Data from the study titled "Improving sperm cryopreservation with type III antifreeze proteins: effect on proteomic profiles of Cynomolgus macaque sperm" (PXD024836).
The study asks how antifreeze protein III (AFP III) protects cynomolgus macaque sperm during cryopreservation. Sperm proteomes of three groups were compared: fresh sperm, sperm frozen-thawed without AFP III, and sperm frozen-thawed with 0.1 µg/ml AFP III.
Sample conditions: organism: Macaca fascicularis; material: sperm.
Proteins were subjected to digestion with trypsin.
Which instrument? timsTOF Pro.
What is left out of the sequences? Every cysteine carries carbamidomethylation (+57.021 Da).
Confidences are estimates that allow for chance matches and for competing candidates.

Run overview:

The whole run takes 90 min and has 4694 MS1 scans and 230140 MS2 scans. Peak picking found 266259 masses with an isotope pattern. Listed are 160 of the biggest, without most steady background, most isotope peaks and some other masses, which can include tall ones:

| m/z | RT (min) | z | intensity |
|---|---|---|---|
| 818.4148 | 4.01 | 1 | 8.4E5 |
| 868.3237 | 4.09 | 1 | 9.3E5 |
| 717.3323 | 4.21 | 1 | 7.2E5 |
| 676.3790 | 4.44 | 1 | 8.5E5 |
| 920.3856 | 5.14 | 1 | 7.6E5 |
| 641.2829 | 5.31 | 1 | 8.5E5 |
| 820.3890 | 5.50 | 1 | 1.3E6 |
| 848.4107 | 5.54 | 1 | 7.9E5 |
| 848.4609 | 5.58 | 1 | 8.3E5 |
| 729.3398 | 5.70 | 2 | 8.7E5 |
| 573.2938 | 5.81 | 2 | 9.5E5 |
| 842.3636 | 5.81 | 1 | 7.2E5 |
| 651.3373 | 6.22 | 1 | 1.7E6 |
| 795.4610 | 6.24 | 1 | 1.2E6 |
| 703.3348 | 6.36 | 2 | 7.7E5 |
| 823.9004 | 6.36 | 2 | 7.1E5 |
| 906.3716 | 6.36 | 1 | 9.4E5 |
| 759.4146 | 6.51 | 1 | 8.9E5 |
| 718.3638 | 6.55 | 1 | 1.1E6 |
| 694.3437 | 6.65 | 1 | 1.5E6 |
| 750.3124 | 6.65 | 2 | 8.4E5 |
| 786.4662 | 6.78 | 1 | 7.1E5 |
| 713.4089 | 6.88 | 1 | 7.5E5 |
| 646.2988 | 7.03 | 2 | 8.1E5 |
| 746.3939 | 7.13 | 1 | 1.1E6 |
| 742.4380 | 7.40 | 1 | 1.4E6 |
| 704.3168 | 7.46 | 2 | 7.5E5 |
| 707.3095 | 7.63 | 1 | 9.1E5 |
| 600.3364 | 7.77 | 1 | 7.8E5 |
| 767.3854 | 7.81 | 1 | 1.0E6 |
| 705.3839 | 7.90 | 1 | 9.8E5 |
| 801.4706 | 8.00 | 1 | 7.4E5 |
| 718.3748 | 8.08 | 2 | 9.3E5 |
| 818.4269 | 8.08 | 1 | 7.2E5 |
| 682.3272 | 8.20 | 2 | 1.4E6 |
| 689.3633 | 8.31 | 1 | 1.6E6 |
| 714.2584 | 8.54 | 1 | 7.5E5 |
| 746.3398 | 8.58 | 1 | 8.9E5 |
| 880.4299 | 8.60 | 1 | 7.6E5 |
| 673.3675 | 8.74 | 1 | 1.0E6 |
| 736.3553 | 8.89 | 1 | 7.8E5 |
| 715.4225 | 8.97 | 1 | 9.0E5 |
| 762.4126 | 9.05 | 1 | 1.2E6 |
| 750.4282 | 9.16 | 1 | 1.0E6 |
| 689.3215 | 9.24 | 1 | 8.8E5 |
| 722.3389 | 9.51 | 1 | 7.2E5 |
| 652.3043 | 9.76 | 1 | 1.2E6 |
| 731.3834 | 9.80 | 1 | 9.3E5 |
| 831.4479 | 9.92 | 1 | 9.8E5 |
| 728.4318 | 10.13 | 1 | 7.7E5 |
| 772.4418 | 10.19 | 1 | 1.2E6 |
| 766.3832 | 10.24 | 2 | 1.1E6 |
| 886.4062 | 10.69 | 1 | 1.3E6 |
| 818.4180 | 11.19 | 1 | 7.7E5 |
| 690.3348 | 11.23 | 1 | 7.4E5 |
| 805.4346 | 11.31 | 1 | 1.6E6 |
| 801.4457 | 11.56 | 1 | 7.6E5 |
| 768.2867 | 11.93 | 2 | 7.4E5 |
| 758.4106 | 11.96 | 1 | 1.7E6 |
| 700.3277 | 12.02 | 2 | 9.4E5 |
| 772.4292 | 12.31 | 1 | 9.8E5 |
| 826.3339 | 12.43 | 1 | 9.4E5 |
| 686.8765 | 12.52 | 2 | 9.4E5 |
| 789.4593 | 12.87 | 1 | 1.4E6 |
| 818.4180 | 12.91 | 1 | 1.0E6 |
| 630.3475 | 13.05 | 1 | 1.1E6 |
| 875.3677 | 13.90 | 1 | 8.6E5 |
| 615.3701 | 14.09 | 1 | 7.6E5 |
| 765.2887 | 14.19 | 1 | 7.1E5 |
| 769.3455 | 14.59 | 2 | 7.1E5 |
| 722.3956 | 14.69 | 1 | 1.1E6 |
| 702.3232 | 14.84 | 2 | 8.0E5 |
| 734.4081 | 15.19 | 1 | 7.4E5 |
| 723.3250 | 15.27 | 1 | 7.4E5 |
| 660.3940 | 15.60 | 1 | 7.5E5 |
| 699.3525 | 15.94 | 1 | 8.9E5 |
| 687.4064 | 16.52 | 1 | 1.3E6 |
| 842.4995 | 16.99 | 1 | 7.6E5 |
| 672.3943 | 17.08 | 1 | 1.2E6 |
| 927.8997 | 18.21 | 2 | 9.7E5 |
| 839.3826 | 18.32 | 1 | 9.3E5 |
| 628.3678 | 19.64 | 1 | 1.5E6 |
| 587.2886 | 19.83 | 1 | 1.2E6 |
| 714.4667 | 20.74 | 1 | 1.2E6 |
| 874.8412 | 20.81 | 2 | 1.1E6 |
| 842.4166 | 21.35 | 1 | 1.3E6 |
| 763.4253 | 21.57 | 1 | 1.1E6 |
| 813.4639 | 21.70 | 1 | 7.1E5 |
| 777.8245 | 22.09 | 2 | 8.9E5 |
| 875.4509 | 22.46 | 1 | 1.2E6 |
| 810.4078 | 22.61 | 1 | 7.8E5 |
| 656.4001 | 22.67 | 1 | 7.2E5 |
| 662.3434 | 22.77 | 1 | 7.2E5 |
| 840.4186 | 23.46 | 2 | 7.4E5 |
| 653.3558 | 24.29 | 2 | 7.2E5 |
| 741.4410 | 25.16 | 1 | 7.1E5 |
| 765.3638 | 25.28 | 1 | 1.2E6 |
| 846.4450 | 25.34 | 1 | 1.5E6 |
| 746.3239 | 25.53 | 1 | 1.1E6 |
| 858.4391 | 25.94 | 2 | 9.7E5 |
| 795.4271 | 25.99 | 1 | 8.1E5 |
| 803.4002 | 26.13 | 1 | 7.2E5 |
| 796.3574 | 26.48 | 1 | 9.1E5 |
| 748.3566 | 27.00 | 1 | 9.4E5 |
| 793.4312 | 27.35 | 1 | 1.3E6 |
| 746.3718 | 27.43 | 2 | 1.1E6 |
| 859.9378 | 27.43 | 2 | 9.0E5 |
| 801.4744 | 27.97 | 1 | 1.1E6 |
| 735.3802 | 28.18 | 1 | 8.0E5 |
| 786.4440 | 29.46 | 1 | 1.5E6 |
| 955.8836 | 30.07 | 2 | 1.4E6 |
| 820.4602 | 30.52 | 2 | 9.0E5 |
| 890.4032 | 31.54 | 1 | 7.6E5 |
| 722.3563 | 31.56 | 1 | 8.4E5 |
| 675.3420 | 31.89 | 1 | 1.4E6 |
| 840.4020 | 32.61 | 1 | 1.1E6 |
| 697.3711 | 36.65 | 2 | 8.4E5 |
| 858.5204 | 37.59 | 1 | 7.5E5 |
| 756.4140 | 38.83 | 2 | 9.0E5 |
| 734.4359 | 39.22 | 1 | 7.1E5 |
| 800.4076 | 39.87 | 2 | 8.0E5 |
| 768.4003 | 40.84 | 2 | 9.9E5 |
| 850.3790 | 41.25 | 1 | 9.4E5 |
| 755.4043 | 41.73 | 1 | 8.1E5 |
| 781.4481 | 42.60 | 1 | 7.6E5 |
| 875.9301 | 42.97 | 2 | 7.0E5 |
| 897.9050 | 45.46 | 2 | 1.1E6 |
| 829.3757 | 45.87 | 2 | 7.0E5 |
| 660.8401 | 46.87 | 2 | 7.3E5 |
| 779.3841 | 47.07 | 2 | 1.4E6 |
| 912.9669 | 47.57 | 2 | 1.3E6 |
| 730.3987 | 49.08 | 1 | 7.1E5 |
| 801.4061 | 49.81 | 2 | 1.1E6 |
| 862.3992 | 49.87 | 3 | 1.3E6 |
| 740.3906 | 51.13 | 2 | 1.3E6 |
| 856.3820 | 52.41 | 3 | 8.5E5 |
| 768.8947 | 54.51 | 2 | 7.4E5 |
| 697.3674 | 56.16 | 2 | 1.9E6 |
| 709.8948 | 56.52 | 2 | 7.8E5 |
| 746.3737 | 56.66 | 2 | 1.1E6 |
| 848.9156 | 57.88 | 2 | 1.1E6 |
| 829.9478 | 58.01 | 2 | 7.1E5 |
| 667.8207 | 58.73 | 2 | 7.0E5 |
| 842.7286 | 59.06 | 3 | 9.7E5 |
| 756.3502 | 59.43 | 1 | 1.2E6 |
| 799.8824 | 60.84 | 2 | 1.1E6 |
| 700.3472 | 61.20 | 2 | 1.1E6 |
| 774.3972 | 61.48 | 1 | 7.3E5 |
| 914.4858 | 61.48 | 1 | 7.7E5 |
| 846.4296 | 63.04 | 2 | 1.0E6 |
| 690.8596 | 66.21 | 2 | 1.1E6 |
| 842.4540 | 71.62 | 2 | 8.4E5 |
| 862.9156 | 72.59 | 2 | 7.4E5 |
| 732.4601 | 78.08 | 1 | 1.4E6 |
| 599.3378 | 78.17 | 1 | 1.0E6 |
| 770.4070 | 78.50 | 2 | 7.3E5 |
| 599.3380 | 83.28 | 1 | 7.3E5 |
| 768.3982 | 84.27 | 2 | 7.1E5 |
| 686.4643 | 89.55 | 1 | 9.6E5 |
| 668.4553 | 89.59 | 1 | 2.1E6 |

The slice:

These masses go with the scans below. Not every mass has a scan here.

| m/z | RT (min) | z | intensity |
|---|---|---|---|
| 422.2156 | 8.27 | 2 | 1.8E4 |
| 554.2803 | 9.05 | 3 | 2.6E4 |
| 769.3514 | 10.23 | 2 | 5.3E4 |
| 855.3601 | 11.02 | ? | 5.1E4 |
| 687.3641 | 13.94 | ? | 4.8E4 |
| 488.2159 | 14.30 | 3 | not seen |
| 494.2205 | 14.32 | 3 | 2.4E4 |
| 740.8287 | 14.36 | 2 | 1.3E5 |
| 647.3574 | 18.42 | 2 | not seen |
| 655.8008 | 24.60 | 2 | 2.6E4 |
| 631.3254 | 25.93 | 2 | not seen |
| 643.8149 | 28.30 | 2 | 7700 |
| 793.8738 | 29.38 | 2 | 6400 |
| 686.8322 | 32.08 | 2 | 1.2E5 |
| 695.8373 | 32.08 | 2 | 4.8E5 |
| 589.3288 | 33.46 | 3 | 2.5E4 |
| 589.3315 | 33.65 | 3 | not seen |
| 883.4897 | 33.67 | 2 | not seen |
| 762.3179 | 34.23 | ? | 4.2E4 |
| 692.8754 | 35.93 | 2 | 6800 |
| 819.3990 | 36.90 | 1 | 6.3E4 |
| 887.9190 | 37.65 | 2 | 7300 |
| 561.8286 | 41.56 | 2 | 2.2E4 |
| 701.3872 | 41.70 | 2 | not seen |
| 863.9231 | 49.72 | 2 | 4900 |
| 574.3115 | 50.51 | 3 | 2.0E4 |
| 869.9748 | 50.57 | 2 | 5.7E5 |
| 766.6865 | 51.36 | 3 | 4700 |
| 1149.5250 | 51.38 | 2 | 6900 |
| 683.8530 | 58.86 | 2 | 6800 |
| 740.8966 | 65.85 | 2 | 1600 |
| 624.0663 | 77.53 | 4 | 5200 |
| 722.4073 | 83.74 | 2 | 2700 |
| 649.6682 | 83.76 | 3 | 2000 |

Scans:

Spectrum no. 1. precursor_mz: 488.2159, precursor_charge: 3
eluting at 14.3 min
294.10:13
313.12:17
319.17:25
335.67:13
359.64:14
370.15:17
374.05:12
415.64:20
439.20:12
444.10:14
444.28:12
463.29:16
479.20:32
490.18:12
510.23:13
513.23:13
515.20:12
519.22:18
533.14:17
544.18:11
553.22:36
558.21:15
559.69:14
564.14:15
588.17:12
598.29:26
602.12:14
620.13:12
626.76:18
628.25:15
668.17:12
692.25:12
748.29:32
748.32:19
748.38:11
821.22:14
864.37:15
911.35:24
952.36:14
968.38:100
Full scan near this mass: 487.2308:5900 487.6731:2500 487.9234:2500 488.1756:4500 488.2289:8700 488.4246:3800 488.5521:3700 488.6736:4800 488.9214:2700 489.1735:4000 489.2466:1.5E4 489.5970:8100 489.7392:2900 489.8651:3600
Proposed peptide: LPFHGYES(-h2o)ACSGR, probability 0.45; else LPFHGYE(-h2o)SACSGR, probability 0.35
Localization is not certain.
Fragment matches (best match):
ion	m/z
y3	319.17
internal PFHG	439.20
y4	479.20
y10^2	553.22
y11^2	626.76
y7	748.29
y8	911.35
y9	968.38

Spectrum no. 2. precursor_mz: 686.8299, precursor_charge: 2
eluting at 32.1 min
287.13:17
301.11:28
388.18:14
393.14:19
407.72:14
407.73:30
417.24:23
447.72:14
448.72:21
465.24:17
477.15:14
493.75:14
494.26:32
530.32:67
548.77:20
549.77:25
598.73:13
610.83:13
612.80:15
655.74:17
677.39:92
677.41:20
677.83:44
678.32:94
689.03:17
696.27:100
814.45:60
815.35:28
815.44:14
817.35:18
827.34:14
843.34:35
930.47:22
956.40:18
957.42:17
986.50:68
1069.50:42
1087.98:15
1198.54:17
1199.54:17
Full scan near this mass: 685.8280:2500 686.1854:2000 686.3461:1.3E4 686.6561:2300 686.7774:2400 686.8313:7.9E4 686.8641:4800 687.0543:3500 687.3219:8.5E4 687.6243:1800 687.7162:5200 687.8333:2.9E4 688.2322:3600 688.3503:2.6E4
Proposed peptide: (pyro)-EFQGDHFLLER, probability 0.45
Fragment matches:
ion	m/z
internal QGD	301.11
y6^2	407.73
y3	417.24
y7^2	465.24
y8^2	493.75
y4	530.32
y9-H2O^2	548.77
y5	677.41
prec-H2O^2	677.83
prec-NH3^2	678.32
b6	696.27
y6	814.45
b7	843.34
y8	986.50
b9	1069.50
b10	1198.54
b10+i	1199.54

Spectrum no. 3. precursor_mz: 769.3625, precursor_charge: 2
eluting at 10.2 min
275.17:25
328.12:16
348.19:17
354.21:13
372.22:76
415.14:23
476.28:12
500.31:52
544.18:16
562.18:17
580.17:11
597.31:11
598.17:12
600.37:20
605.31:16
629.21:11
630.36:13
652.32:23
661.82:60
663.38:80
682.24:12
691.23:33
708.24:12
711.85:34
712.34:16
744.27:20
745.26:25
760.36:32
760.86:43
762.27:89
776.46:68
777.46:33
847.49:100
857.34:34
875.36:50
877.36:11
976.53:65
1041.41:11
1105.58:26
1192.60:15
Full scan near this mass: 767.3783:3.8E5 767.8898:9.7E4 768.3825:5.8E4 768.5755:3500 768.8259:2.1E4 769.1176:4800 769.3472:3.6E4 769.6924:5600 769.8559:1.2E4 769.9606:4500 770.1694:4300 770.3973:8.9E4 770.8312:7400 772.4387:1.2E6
Proposed peptide: DTESEEALYKPGAK, probability 0.99
Fragment matches:
ion	m/z
y3	275.17
b3-H2O	328.12
y4-H2O	354.21
y4	372.22
b4-H2O	415.14
internal ALYK	476.28
y5	500.31
b5-H2O	544.18
y12-H2O^2	652.32
y6	663.38
b6	691.23
y13^2	711.85
b7-H2O	744.27
prec-H2O^2	760.36
prec-NH3^2	760.86
b7	762.27
y7	776.46
y8	847.49
b8-H2O	857.34
b8	875.36
y9	976.53
y10	1105.58
y11	1192.60

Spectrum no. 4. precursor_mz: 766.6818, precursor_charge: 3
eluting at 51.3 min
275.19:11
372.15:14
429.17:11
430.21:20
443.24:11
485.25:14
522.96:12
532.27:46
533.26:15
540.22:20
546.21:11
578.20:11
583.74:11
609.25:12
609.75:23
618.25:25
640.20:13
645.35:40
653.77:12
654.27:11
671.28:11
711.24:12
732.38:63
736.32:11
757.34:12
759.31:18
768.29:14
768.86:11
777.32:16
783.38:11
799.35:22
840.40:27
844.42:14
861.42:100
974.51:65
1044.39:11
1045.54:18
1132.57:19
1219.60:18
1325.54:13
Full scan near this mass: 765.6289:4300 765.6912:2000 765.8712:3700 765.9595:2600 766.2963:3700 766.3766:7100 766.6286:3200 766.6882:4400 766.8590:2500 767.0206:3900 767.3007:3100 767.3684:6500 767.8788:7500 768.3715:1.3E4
Proposed peptide: MIGQMESSSQSSALESLEEVR, probability 0.99
Fragment matches:
ion	m/z
b4	430.21
internal LESL	443.24
y4	532.27
y5	645.35
y6	732.38
b7-H2O	759.31
b7	777.32
y7	861.42
y8	974.51
y9	1045.54
y10	1132.57
y11	1219.60

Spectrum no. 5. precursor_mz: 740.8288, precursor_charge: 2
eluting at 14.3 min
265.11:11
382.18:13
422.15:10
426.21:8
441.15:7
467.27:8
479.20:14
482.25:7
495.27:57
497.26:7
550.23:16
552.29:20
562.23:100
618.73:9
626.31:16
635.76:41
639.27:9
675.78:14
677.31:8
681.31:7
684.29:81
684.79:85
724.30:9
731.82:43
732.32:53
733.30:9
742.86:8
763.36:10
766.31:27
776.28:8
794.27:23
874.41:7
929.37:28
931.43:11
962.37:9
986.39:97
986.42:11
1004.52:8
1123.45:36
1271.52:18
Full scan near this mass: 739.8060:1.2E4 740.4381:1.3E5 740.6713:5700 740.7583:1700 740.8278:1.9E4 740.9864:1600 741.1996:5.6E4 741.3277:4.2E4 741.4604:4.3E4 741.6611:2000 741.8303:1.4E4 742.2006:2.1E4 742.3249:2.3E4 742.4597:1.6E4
Proposed peptide: LPFHGYESACSGR, probability 0.99
Fragment matches:
ion	m/z
a4	467.27
y4	479.20
b4	495.27
y5	550.23
b5	552.29
y10^2	562.23
y11^2	635.76
y12-NH3^2	675.78
y12^2	684.29
y12^2+i	684.79
prec-H2O^2	731.82
prec-NH3^2	732.32
y7	766.31
y8	929.37
b8	931.43
y9	986.39
y10	1123.45

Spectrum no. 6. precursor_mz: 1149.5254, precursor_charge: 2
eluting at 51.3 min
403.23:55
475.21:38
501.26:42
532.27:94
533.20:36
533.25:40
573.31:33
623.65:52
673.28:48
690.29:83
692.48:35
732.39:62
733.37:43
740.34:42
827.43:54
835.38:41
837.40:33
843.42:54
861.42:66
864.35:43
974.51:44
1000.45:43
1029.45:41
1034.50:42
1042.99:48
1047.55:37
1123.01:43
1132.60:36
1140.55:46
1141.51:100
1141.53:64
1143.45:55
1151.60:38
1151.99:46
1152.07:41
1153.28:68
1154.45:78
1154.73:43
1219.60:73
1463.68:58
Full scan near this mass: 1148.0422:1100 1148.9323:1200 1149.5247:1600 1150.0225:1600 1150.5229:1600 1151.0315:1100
The same neutral mass as scan 4, at another charge and at about the same time. The peaks in common include scan 4's y4, y6, y7, y8, y10 and y11.
Proposed peptide: MIGQMESSSQSSALESLEEVR, probability 0.90
Fragment matches:
ion	m/z
y3	403.23
y4	532.27
b6-NH3	673.28
b6	690.29
y6	732.39
y7-H2O	843.42
y7	861.42
b8	864.35
y8	974.51
y10	1132.60
y11	1219.60

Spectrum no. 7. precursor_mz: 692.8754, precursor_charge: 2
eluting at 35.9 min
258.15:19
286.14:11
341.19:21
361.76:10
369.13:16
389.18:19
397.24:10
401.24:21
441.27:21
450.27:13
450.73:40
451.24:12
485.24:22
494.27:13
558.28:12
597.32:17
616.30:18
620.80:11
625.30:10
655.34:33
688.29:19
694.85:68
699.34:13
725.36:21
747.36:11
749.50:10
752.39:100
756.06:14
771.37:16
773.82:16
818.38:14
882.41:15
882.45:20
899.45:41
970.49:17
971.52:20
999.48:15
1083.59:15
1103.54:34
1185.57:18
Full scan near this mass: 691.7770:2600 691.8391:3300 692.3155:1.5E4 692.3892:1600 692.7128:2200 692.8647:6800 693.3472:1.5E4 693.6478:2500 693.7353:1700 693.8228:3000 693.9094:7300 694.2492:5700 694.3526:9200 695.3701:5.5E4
Proposed peptide: TISLAFPVNTGHK, probability 0.90
Fragment matches:
ion	m/z
y3	341.19
b4-H2O	397.24
y6	655.34
y7	752.39
y8	899.45
y9	970.49
y10	1083.59

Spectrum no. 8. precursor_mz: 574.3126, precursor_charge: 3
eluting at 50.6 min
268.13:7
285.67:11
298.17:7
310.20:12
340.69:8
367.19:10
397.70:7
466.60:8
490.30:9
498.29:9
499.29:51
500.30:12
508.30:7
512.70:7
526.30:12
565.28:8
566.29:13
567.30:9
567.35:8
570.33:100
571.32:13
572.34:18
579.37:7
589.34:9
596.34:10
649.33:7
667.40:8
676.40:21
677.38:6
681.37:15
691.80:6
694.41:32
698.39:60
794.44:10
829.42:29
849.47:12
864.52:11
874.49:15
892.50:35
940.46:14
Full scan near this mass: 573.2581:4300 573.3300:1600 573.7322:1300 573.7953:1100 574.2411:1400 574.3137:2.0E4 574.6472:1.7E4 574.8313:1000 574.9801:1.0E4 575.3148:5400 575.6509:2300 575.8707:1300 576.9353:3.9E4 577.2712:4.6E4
Proposed peptide: VPLPSLSPTMQAGT(-h2o)IAR, probability 0.35
Fragment matches:
ion	m/z
y6^2	285.67
internal LPS	298.17
y7-H2O^2	340.69
y5	499.29
internal PLPSL	508.30
y6	570.33
y13-NH3^2	649.33
b7-H2O	676.40
y7-NH3	681.37
b7	694.41
y7	698.39
y8	829.42
b9-H2O	874.49
b9	892.50

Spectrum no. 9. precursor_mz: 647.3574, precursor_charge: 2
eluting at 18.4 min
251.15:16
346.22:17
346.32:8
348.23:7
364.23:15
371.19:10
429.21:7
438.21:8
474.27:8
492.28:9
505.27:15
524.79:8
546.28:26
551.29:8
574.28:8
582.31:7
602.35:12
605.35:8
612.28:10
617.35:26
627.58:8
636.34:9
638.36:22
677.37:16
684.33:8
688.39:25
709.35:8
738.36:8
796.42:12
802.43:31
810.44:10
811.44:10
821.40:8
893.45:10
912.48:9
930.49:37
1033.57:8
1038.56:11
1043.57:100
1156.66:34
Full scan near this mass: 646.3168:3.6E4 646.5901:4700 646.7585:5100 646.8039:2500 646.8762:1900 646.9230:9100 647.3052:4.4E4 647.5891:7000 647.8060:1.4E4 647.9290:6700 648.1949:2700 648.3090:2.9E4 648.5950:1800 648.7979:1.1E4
Proposed peptide: HLIQNAIIESR, probability 0.99
Fragment matches:
ion	m/z
b2	251.15
b3-H2O	346.22
b3	364.23
b4	492.28
b10-H2O^2	551.29
y5	617.35
prec-H2O^2	638.36
b6	677.37
y6	688.39
y7	802.43
y8-H2O	912.48
y8	930.49
y9	1043.57
y10	1156.66

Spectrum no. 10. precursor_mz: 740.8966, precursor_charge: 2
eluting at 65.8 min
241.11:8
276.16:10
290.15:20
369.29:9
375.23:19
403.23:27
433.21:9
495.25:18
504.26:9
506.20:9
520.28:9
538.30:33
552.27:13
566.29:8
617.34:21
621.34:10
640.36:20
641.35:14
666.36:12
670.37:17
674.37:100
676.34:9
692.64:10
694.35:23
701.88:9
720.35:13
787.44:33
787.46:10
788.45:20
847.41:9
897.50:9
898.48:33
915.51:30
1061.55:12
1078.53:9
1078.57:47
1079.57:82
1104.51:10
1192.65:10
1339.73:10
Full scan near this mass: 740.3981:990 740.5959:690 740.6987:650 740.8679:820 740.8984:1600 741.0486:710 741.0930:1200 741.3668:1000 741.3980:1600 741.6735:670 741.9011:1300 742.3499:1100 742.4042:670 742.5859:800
Proposed peptide: AAFLYQIGLLDEK, probability 0.99
Fragment matches:
ion	m/z
y2	276.16
b3	290.15
b4	403.23
y4	504.26
a5	538.30
b5	566.29
y5	617.34
a6	666.36
y6	674.37
b6-H2O	676.34
b6	694.35
y7	787.46
y8-H2O	897.50
y8-NH3	898.48
y8	915.51
y9-NH3	1061.55
y9	1078.57

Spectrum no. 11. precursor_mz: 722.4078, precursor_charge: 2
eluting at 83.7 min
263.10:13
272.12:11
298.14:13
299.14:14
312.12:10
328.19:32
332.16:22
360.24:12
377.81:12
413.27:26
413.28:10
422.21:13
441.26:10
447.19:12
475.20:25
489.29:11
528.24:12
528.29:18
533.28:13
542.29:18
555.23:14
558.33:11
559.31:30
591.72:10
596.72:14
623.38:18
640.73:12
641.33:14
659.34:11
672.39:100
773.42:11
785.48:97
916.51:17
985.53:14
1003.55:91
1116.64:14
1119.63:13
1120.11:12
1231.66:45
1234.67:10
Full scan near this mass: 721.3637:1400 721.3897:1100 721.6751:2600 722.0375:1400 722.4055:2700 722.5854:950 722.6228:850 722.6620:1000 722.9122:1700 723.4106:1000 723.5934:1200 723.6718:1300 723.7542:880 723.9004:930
Proposed peptide: VIDISMILAEAIR, probability 0.99
Fragment matches:
ion	m/z
internal AEA	272.12
b3	328.19
internal ISM	332.16
a4	413.27
b4	441.26
internal DISM	447.19
b5	528.29
y5-NH3	542.29
y5	559.31
b6-H2O	641.33
b6	659.34
y6	672.39
y7	785.48
y8	916.51
y9-H2O	985.53
y9	1003.55
y10	1116.64
y11	1231.66

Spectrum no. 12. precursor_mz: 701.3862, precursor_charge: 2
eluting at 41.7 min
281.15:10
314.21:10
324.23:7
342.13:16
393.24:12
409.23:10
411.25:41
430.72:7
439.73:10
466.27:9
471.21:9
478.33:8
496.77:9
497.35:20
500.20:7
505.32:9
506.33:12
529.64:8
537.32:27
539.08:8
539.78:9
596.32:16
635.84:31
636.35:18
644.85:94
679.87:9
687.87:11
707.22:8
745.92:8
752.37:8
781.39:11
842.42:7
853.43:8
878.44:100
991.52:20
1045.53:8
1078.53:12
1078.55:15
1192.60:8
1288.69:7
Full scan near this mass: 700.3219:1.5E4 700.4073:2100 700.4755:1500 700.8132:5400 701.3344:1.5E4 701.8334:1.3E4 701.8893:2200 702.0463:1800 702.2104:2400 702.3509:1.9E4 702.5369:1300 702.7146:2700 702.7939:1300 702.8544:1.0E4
Proposed peptide: IPISLPEDHRPK, probability 0.99
Fragment matches:
ion	m/z
b3	324.23
internal PED	342.13
b4	411.25
y7-H2O^2	430.72
y7^2	439.73
b5-H2O	506.33
y4	537.32
y9^2	539.78
y10^2	596.32
y11-H2O^2	635.84
y11^2	644.85
y6	781.39
y7	878.44
y8	991.52
y9	1078.55
y11	1288.69

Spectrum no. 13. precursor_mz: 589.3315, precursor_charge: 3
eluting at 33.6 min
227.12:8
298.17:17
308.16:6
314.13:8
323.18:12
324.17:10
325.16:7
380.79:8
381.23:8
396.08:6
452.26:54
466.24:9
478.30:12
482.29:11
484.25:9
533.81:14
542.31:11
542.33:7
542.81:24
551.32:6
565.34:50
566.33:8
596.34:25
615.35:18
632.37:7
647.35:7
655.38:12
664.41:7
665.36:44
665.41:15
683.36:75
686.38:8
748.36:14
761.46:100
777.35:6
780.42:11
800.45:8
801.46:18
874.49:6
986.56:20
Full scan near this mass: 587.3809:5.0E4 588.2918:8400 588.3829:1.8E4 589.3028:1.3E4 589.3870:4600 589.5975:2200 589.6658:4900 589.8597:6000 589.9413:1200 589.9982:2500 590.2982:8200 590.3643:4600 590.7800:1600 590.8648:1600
Proposed peptide: SPLLAGGSPPQPVLPAHK, probability 0.98
Fragment matches:
ion	m/z
b3	298.17
y7^2	381.23
y4	452.26
internal PVLPA	478.30
b5	482.29
y10-NH3^2	533.81
y10^2	542.33
y5	565.34
b7	596.34
internal PVLPAH	615.35
internal PPQPVL	632.37
a8	655.38
y6	664.41
b8-H2O	665.36
b8	683.36
y7	761.46
b9	780.42
y9	986.56

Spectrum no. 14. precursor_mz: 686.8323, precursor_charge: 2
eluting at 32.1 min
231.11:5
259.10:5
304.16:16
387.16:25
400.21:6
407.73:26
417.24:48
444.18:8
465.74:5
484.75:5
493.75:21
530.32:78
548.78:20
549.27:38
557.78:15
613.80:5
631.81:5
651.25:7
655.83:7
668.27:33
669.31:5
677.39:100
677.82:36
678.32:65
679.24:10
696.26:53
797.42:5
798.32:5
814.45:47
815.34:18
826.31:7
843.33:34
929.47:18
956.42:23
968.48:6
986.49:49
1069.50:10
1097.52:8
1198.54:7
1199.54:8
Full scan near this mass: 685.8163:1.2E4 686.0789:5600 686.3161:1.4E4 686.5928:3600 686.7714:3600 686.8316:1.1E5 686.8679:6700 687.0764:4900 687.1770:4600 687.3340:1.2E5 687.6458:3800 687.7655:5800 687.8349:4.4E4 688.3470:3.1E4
Proposed peptide: (pyro)-EFQGDHFLLER, probability 0.75
Fragment matches:
ion	m/z
a2	231.11
b2	259.10
y2	304.16
b3	387.16
y3-NH3	400.21
y6^2	407.73
y3	417.24
b4	444.18
y8-H2O^2	484.75
y8^2	493.75
y4	530.32
y9-H2O^2	548.78
y9-NH3^2	549.27
y9^2	557.78
a6	668.27
y5	677.39
prec-H2O^2	677.82
prec-NH3^2	678.32
b6-NH3	679.24
b6	696.26
y6-NH3	797.42
y6	814.45
a7	815.34
b7-NH3	826.31
b7	843.33
y7	929.47
b8	956.42
y8-H2O	968.48
y8	986.49
b9	1069.50
y9-NH3	1097.52
b10	1198.54
b10+i	1199.54

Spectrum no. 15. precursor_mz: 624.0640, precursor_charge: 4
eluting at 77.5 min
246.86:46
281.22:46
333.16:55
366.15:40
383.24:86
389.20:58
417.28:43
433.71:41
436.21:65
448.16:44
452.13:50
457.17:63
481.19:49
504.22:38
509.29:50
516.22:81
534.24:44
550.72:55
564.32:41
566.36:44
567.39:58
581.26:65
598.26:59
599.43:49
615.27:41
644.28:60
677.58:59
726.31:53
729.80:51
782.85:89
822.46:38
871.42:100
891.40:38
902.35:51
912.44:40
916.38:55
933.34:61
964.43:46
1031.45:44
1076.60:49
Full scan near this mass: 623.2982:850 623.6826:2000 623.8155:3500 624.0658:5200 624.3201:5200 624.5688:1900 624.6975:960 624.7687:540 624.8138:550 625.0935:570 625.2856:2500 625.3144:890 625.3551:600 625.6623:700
Proposed peptide: GLVLIAFSQYLQQCPFDEHVK isolated at M+1, probability 0.40; else GLVLIAFSQYLQ(deam)QCPFDEHVK, probability 0.10; else GLVLIAFSQYLQQ(deam)CPFDEHVK, probability 0.05
Fragment matches (best match):
ion	m/z
y3	383.24
b6	567.39
y7	871.42
y8	1031.45

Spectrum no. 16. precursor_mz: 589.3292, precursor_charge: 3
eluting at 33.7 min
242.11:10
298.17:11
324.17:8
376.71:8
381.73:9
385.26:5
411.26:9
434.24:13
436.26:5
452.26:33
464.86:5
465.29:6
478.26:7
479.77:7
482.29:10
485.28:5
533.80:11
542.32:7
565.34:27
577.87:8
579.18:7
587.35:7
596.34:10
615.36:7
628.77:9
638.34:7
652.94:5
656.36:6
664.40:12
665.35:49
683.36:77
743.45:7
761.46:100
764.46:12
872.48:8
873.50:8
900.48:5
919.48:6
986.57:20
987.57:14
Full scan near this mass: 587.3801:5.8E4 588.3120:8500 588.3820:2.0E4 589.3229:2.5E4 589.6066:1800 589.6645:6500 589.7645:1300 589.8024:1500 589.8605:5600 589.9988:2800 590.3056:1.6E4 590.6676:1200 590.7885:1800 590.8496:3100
Same precursor as scan 13 and at about the same time. Recurring here: that scan's b7, b8, y4, y5, y6, y7, y9 and y10^2.
Proposed peptide: SPLLAGGSPPQPVLPAHK, probability 0.98
Fragment matches:
ion	m/z
internal GSP	242.11
b3	298.17
b4	411.26
y4-H2O	434.24
y4	452.26
b5	482.29
y9-NH3^2	485.28
y10-NH3^2	533.80
y10^2	542.32
y5	565.34
b7	596.34
internal PVLPAH	615.36
y6	664.40
b8-H2O	665.35
b8	683.36
y7	761.46
y8-NH3	872.48
y9	986.57

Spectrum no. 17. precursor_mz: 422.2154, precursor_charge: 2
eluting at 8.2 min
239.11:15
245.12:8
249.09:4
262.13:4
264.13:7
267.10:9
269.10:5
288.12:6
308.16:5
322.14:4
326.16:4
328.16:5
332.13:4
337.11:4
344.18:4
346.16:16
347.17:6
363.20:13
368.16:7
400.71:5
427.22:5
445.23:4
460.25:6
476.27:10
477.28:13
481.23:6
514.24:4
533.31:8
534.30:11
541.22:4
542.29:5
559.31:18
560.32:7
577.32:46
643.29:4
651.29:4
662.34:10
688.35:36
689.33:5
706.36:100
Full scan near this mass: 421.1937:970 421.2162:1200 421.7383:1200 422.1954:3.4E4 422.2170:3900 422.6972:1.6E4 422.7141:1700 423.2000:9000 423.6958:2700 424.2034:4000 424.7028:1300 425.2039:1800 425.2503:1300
Proposed peptide: HETLTSR, probability 0.90
Fragment matches:
ion	m/z
a2	239.11
y2-NH3	245.12
b2-H2O	249.09
b6-H2O^2	326.16
y3-NH3	346.16
y3	363.20
b3	368.16
y4	476.27
b4	481.23
y5-H2O	559.31
y5	577.32
y6-H2O	688.35
y6-NH3	689.33
y6	706.36

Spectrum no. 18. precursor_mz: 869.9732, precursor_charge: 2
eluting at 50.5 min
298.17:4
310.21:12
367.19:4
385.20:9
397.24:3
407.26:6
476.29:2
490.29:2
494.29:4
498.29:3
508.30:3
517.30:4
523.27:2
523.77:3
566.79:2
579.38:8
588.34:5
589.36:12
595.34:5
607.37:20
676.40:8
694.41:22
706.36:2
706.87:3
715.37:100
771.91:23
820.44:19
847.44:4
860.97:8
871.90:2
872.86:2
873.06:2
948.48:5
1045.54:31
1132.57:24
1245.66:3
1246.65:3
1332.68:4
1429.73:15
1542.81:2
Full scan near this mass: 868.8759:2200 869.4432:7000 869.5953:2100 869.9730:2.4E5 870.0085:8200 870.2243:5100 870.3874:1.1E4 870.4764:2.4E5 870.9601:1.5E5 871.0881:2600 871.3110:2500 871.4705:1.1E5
Proposed peptide: VPLPSLSPTMQAGTIAR, probability 0.99
Fragment matches:
ion	m/z
internal LPS	298.17
b3	310.21
internal PSLS	385.20
b4	407.26
b5-H2O	476.29
b5	494.29
internal PLPSL	508.30
y5	517.30
y10^2	523.27
y11^2	566.79
a6	579.38
y6	588.34
b6-H2O	589.36
internal PLPSLS	595.34
b6	607.37
b7-H2O	676.40
b7	694.41
y14-H2O^2	706.36
y14-H2O^2+i	706.87
y14^2	715.37
y15^2	771.91
y16^2	820.44
y8	847.44
prec-H2O^2	860.97
y9	948.48
y10	1045.54
y11	1132.57
y12	1245.66
y12+i	1246.65
y13	1332.68
y14	1429.73
y15	1542.81

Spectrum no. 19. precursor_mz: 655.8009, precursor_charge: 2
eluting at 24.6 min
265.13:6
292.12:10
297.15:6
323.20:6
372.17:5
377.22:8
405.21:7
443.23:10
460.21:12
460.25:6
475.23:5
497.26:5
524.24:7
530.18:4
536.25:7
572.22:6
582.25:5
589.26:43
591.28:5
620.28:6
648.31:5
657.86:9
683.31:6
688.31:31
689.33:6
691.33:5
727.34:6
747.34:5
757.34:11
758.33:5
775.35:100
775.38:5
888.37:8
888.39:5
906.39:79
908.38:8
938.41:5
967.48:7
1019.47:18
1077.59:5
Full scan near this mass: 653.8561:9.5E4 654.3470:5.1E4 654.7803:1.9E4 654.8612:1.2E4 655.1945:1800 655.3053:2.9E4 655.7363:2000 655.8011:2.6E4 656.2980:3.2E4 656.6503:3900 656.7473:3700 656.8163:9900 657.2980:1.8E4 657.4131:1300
Proposed peptide: AGYLMSVESS(-h2o)ER, probability 0.30; else AGYLMSVES(-h2o)SER, probability 0.30; else AGYLMSVESSE(-h2o)R, probability 0.25
Localization is not certain.
Fragment matches (best match):
ion	m/z
b3	292.12
a4	377.22
b4	405.21
y4	460.21
b5	536.25
y5-NH3	572.22
y5	589.26
y11^2	620.28
y6	688.31
y7-H2O	757.34
y7-NH3	758.33
y7	775.35
y8-H2O	888.39
y8	906.39
b9	938.41
y9	1019.47

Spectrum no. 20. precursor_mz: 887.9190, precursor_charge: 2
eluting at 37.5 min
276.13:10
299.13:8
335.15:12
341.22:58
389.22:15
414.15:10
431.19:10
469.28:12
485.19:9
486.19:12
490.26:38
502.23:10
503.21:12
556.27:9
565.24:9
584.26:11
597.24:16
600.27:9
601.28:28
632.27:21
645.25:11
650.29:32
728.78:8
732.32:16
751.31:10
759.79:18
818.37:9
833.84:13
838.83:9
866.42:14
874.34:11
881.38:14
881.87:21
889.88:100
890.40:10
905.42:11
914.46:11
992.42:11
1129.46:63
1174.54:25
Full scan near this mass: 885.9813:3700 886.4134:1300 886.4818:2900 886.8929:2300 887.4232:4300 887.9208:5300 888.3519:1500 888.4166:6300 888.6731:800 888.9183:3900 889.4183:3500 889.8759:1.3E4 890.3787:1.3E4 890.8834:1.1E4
Proposed peptide: SGK(carb)DAVMEMNSIQPPK, probability 0.70; else (carb)-SGKDAVMEMNSIQPPK, probability 0.10
Localization is not certain.
Fragment matches (best match):
ion	m/z
b3-NH3	299.13
y3	341.22
b4-NH3	414.15
b4	431.19
y4	469.28
b5-NH3	485.19
b5	502.23
b6-NH3	584.26
b11^2	597.24
b6	601.28
b7	732.32
y8	914.46
b9	992.42
y10	1174.54

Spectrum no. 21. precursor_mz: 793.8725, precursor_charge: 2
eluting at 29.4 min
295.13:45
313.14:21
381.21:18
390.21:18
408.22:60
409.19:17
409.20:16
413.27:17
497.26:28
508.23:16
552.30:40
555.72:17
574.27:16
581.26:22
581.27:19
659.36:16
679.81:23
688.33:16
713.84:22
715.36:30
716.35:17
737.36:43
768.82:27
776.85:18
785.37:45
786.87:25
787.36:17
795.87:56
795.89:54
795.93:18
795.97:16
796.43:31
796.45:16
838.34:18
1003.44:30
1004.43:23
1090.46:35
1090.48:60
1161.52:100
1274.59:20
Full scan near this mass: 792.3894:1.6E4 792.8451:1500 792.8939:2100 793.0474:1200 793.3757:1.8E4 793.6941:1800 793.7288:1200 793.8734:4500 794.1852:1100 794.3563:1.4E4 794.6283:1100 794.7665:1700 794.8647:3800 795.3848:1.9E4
Proposed peptide: NPTLASCQYYLEK, probability 0.99
Fragment matches:
ion	m/z
b3-H2O	295.13
b3	313.14
b4-H2O	408.22
b4-NH3	409.20
b5	497.26
y4	552.30
y9^2	581.27
y11-NH3^2	679.81
y11^2	688.33
y5	715.36
prec-NH3^2	785.37
y7	1003.44
y8	1090.48
y9	1161.52
y10	1274.59

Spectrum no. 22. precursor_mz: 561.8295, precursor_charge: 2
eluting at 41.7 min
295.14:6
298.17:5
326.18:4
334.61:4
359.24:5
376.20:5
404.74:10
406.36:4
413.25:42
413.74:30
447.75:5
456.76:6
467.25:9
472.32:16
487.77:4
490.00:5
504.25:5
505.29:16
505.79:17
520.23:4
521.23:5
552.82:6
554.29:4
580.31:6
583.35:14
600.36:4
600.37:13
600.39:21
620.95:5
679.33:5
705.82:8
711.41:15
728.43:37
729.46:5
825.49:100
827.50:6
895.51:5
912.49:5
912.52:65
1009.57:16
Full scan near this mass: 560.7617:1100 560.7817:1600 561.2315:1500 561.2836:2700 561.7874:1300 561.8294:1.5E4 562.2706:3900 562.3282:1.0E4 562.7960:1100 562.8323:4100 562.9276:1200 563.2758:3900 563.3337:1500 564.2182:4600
Proposed peptide: LPSPQQLLAR, probability 0.99
Fragment matches:
ion	m/z
b3	298.17
y7-NH3^2	404.74
y7^2	413.25
y8-H2O^2	447.75
y8^2	456.76
y4	472.32
y9^2	505.29
y9^2+i	505.79
prec-H2O^2	552.82
y5-NH3	583.35
y5	600.39
y6-NH3	711.41
y6	728.43
y7	825.49
y8	912.52
y9	1009.57

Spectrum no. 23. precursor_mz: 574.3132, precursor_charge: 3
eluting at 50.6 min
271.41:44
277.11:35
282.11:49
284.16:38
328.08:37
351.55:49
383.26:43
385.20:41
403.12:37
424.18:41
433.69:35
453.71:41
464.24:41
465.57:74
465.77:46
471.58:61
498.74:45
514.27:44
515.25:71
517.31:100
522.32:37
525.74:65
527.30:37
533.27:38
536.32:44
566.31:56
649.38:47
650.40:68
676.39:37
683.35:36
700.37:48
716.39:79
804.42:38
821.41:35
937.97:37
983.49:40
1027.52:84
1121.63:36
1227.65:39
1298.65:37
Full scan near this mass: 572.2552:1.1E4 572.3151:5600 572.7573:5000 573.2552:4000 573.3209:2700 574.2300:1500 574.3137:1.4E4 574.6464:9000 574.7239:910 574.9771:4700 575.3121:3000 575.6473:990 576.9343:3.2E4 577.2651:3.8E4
Proposed peptide: VPLPSLSPT(-h2o)MQAGTIAR, probability 0.35
Fragment matches:
ion	m/z
y10^2	514.27
y5	517.31
y10	1027.52
y12	1227.65

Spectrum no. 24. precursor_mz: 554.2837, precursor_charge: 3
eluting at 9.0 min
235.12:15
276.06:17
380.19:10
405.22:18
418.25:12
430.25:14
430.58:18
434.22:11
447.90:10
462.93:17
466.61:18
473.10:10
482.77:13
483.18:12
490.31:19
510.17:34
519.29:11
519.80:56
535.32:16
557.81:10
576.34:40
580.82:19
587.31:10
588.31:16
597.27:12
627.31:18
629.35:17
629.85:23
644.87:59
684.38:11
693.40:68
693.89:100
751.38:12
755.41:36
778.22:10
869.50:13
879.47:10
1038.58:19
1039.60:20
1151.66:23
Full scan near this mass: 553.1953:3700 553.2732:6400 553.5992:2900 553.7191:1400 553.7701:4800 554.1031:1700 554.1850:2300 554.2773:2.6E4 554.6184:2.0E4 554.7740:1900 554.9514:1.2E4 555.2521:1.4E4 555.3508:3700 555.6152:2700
Proposed peptide: CDPHIGLLHR(me2)GTEK, probability 0.35
Fragment matches:
ion	m/z
b2	276.06
internal PHIG	405.22
y11^3	430.25
y11^3+i	430.58
y4	434.22
b4	510.17
y9^2	519.80
y10^2	576.34
y11^2	644.87
y12^2	693.40
y12^2+i	693.89
y6	755.41

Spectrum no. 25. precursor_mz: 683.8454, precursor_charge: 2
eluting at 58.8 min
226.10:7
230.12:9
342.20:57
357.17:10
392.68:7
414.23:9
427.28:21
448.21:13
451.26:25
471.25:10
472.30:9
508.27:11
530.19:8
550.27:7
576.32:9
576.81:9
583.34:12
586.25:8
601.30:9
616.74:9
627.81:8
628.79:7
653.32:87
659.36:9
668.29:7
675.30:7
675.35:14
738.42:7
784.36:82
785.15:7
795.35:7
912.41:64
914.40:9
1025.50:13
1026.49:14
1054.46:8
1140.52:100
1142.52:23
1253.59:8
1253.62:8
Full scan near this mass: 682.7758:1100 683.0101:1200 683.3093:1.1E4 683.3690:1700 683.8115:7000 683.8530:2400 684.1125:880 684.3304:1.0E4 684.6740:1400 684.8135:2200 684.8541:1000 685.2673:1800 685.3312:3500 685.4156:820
Proposed peptide: IIDLQMSDYLR, probability 0.99
Fragment matches:
ion	m/z
b3	342.20
internal DLQ	357.17
y6^2	392.68
y3	451.26
b5	583.34
y5	653.32
y6	784.36
y7	912.41
y8	1025.50
y8+i	1026.49
y9	1140.52

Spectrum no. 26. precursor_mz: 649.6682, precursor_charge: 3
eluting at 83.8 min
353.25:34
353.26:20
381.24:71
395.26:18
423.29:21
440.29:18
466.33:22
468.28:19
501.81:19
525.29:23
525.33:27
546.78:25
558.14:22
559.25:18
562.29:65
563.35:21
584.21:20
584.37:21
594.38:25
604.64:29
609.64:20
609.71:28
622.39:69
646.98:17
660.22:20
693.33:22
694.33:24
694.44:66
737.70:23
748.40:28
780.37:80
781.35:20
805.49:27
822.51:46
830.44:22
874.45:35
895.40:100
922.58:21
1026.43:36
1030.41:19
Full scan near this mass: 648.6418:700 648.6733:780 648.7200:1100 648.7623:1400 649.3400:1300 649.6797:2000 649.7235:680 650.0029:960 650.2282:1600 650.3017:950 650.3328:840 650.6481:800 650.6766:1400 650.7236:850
Proposed peptide: VTPVALLQVMDSMGMINK, probability 0.90
Fragment matches:
ion	m/z
b5	468.28
y5	562.29
b6-H2O	563.35
internal PVALLQ	622.39
y6	693.33
b7	694.44
y7	780.37
b8-NH3	805.49
b8	822.51
y8	895.40
y9	1026.43

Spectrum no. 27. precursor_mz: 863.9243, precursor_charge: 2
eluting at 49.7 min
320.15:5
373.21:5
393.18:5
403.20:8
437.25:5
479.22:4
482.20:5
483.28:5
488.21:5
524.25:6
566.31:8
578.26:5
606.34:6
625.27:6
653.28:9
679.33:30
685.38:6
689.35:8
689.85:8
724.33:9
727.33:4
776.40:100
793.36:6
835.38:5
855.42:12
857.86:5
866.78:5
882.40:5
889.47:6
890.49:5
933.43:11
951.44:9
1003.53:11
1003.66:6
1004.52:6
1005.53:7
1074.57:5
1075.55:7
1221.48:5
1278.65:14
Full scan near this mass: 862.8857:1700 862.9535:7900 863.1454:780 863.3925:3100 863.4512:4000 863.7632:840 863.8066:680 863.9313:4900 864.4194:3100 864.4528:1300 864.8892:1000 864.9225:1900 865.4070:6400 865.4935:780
Proposed peptide: EGYVGFANLPNQVYR, probability 0.90
Fragment matches:
ion	m/z
y3	437.25
b5-H2O	488.21
b6	653.28
y12^2	689.35
y12^2+i	689.85
b7	724.33
y6	776.40
prec-NH3^2	855.42
y7	889.47
b9-H2O	933.43
b9	951.44
y8	1003.53
y9	1074.57
y11	1278.65

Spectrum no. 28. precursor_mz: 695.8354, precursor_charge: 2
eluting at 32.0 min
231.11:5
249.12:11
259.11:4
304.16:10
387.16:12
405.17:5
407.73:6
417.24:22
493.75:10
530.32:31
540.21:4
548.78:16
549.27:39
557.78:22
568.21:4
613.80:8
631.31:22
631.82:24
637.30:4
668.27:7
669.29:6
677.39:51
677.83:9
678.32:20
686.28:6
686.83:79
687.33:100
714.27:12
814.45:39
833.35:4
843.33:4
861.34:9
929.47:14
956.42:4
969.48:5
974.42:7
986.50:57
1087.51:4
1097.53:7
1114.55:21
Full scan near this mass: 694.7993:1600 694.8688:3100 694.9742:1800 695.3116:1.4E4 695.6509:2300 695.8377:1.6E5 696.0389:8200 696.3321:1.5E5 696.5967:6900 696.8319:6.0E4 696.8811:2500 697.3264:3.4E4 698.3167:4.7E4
Proposed peptide: EFQGDHFLLER, probability 0.99
Fragment matches:
ion	m/z
a2	249.12
b2-H2O	259.11
y2	304.16
b3-H2O	387.16
b3	405.17
y6^2	407.73
y3	417.24
y8^2	493.75
y4	530.32
y9-H2O^2	548.78
y9-NH3^2	549.27
y9^2	557.78
y10^2	631.31
y10^2+i	631.82
y5	677.39
a6	686.28
prec-H2O^2	686.83
prec-H2O^2+i	687.33
b6	714.27
y6	814.45
a7	833.35
b7-H2O	843.33
b7	861.34
y7	929.47
b8-H2O	956.42
y8-NH3	969.48
b8	974.42
y8	986.50
b9	1087.51
y9-NH3	1097.53
y9	1114.55

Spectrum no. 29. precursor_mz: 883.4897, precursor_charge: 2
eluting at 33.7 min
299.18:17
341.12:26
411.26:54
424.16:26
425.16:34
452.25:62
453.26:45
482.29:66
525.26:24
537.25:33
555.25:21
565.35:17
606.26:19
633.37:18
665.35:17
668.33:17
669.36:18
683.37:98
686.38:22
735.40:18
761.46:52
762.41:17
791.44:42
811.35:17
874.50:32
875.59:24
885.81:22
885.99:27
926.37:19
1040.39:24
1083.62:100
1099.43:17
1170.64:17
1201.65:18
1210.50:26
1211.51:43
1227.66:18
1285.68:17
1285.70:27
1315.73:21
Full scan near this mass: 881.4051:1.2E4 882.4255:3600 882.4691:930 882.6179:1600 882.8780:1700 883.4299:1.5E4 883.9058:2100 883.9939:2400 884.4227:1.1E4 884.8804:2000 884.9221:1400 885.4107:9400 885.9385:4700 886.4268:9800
The same neutral mass as scan 16, at another charge and at about the same time. The peaks in common include scan 16's b4, b5, b8, y4, y5 and y7.
Proposed peptide: SPLLAGGSPPQPVLPAHK, probability 0.90
Fragment matches:
ion	m/z
b4	411.26
y4	452.25
b5	482.29
y5	565.35
b8-H2O	665.35
y14-H2O^2	669.36
b8	683.37
y7	761.46
b9-H2O	762.41
prec-H2O^2	874.50
y10	1083.62
b13	1201.65

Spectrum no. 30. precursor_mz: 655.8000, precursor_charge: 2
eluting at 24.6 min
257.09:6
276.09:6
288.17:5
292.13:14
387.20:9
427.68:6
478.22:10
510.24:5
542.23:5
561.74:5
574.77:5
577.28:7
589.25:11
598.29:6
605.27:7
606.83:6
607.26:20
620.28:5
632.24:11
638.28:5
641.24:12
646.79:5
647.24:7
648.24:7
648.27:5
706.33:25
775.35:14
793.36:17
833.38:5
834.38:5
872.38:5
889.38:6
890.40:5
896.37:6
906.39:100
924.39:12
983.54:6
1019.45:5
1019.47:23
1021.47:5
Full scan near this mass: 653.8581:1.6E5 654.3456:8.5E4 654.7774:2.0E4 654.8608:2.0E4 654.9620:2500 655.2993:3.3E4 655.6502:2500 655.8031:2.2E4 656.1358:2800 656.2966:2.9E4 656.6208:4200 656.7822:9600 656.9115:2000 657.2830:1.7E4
Proposed peptide: unknown

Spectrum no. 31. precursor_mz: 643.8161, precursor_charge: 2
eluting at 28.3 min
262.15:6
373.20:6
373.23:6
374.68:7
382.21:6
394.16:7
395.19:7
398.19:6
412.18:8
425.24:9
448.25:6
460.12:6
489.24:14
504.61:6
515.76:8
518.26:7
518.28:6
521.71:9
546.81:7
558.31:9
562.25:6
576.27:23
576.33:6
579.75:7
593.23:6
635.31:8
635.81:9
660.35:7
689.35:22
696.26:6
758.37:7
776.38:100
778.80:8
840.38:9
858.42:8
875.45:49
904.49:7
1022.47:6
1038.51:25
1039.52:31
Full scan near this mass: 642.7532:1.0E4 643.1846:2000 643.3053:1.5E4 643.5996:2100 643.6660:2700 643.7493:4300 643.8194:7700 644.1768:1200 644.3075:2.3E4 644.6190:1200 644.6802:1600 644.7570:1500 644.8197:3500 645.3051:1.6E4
Proposed peptide: FTYVSLSQEGR, probability 0.99
Fragment matches:
ion	m/z
b3	412.18
y4	489.24
y5	576.27
prec-NH3^2	635.31
prec-NH3^2+i	635.81
y6	689.35
y7-H2O	758.37
y7	776.38
y8-NH3	858.42
y8	875.45
y9	1038.51
y9+i	1039.52

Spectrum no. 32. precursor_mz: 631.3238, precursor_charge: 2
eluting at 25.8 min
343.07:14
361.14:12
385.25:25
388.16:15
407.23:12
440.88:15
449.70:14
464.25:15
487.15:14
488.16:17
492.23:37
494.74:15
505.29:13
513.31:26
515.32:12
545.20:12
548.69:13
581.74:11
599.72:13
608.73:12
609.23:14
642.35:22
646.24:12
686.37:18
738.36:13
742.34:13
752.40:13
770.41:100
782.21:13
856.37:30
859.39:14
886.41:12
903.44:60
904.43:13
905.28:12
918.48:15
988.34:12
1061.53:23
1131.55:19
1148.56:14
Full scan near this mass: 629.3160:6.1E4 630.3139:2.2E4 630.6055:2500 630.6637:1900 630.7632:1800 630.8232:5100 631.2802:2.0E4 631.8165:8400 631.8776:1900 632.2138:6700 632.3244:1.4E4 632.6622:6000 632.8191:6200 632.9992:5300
Proposed peptide: LSGSFQEQLPR, probability 0.99
Fragment matches:
ion	m/z
y3	385.25
y4	513.31
y5	642.35
y6-H2O	752.40
y6	770.41
b8-H2O	859.39
y9	1061.53
y10	1148.56

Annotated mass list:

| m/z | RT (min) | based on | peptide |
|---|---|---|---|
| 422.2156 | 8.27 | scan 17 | HETLTSR |
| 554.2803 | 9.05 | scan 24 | CDPHIGLLHR(me2)GTEK (only a guess) |
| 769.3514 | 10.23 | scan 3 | DTESEEALYKPGAK |
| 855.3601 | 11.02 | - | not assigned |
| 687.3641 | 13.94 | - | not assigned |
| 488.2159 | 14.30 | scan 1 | LPFHGYES(-h2o)ACSGR (site uncertain) |
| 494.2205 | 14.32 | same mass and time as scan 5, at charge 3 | LPFHGYESACSGR |
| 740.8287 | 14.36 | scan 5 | LPFHGYESACSGR |
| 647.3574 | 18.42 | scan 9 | HLIQNAIIESR |
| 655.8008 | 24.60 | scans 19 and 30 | AGYLMSVESS(-h2o)ER (site uncertain) |
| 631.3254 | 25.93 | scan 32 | LSGSFQEQLPR |
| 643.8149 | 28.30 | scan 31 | FTYVSLSQEGR |
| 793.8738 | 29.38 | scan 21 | NPTLASCQYYLEK |
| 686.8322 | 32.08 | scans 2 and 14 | (pyro)-EFQGDHFLLER (uncertain) |
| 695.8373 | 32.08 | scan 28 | EFQGDHFLLER |
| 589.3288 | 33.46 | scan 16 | SPLLAGGSPPQPVLPAHK |
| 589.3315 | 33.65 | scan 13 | SPLLAGGSPPQPVLPAHK |
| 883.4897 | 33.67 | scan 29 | SPLLAGGSPPQPVLPAHK |
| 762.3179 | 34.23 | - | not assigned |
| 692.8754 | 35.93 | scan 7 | TISLAFPVNTGHK |
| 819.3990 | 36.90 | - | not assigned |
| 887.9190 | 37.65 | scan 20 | SGK(carb)DAVMEMNSIQPPK (site uncertain) |
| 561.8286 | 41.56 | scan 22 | LPSPQQLLAR |
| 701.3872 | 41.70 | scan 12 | IPISLPEDHRPK |
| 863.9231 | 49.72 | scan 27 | EGYVGFANLPNQVYR |
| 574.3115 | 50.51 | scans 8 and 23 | VPLPSLSPTMQAGT(-h2o)IAR (only a guess) |
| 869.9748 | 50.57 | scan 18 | VPLPSLSPTMQAGTIAR |
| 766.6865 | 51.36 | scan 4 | MIGQMESSSQSSALESLEEVR |
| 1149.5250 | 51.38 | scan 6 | MIGQMESSSQSSALESLEEVR |
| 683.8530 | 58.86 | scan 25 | IIDLQMSDYLR |
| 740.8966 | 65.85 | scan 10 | AAFLYQIGLLDEK |
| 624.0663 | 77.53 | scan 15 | GLVLIAFSQYLQQCPFDEHVK isolated at M+1 (only a guess) |
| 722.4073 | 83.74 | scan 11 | VIDISMILAEAIR |
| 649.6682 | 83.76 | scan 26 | VTPVALLQVMDSMGMINK |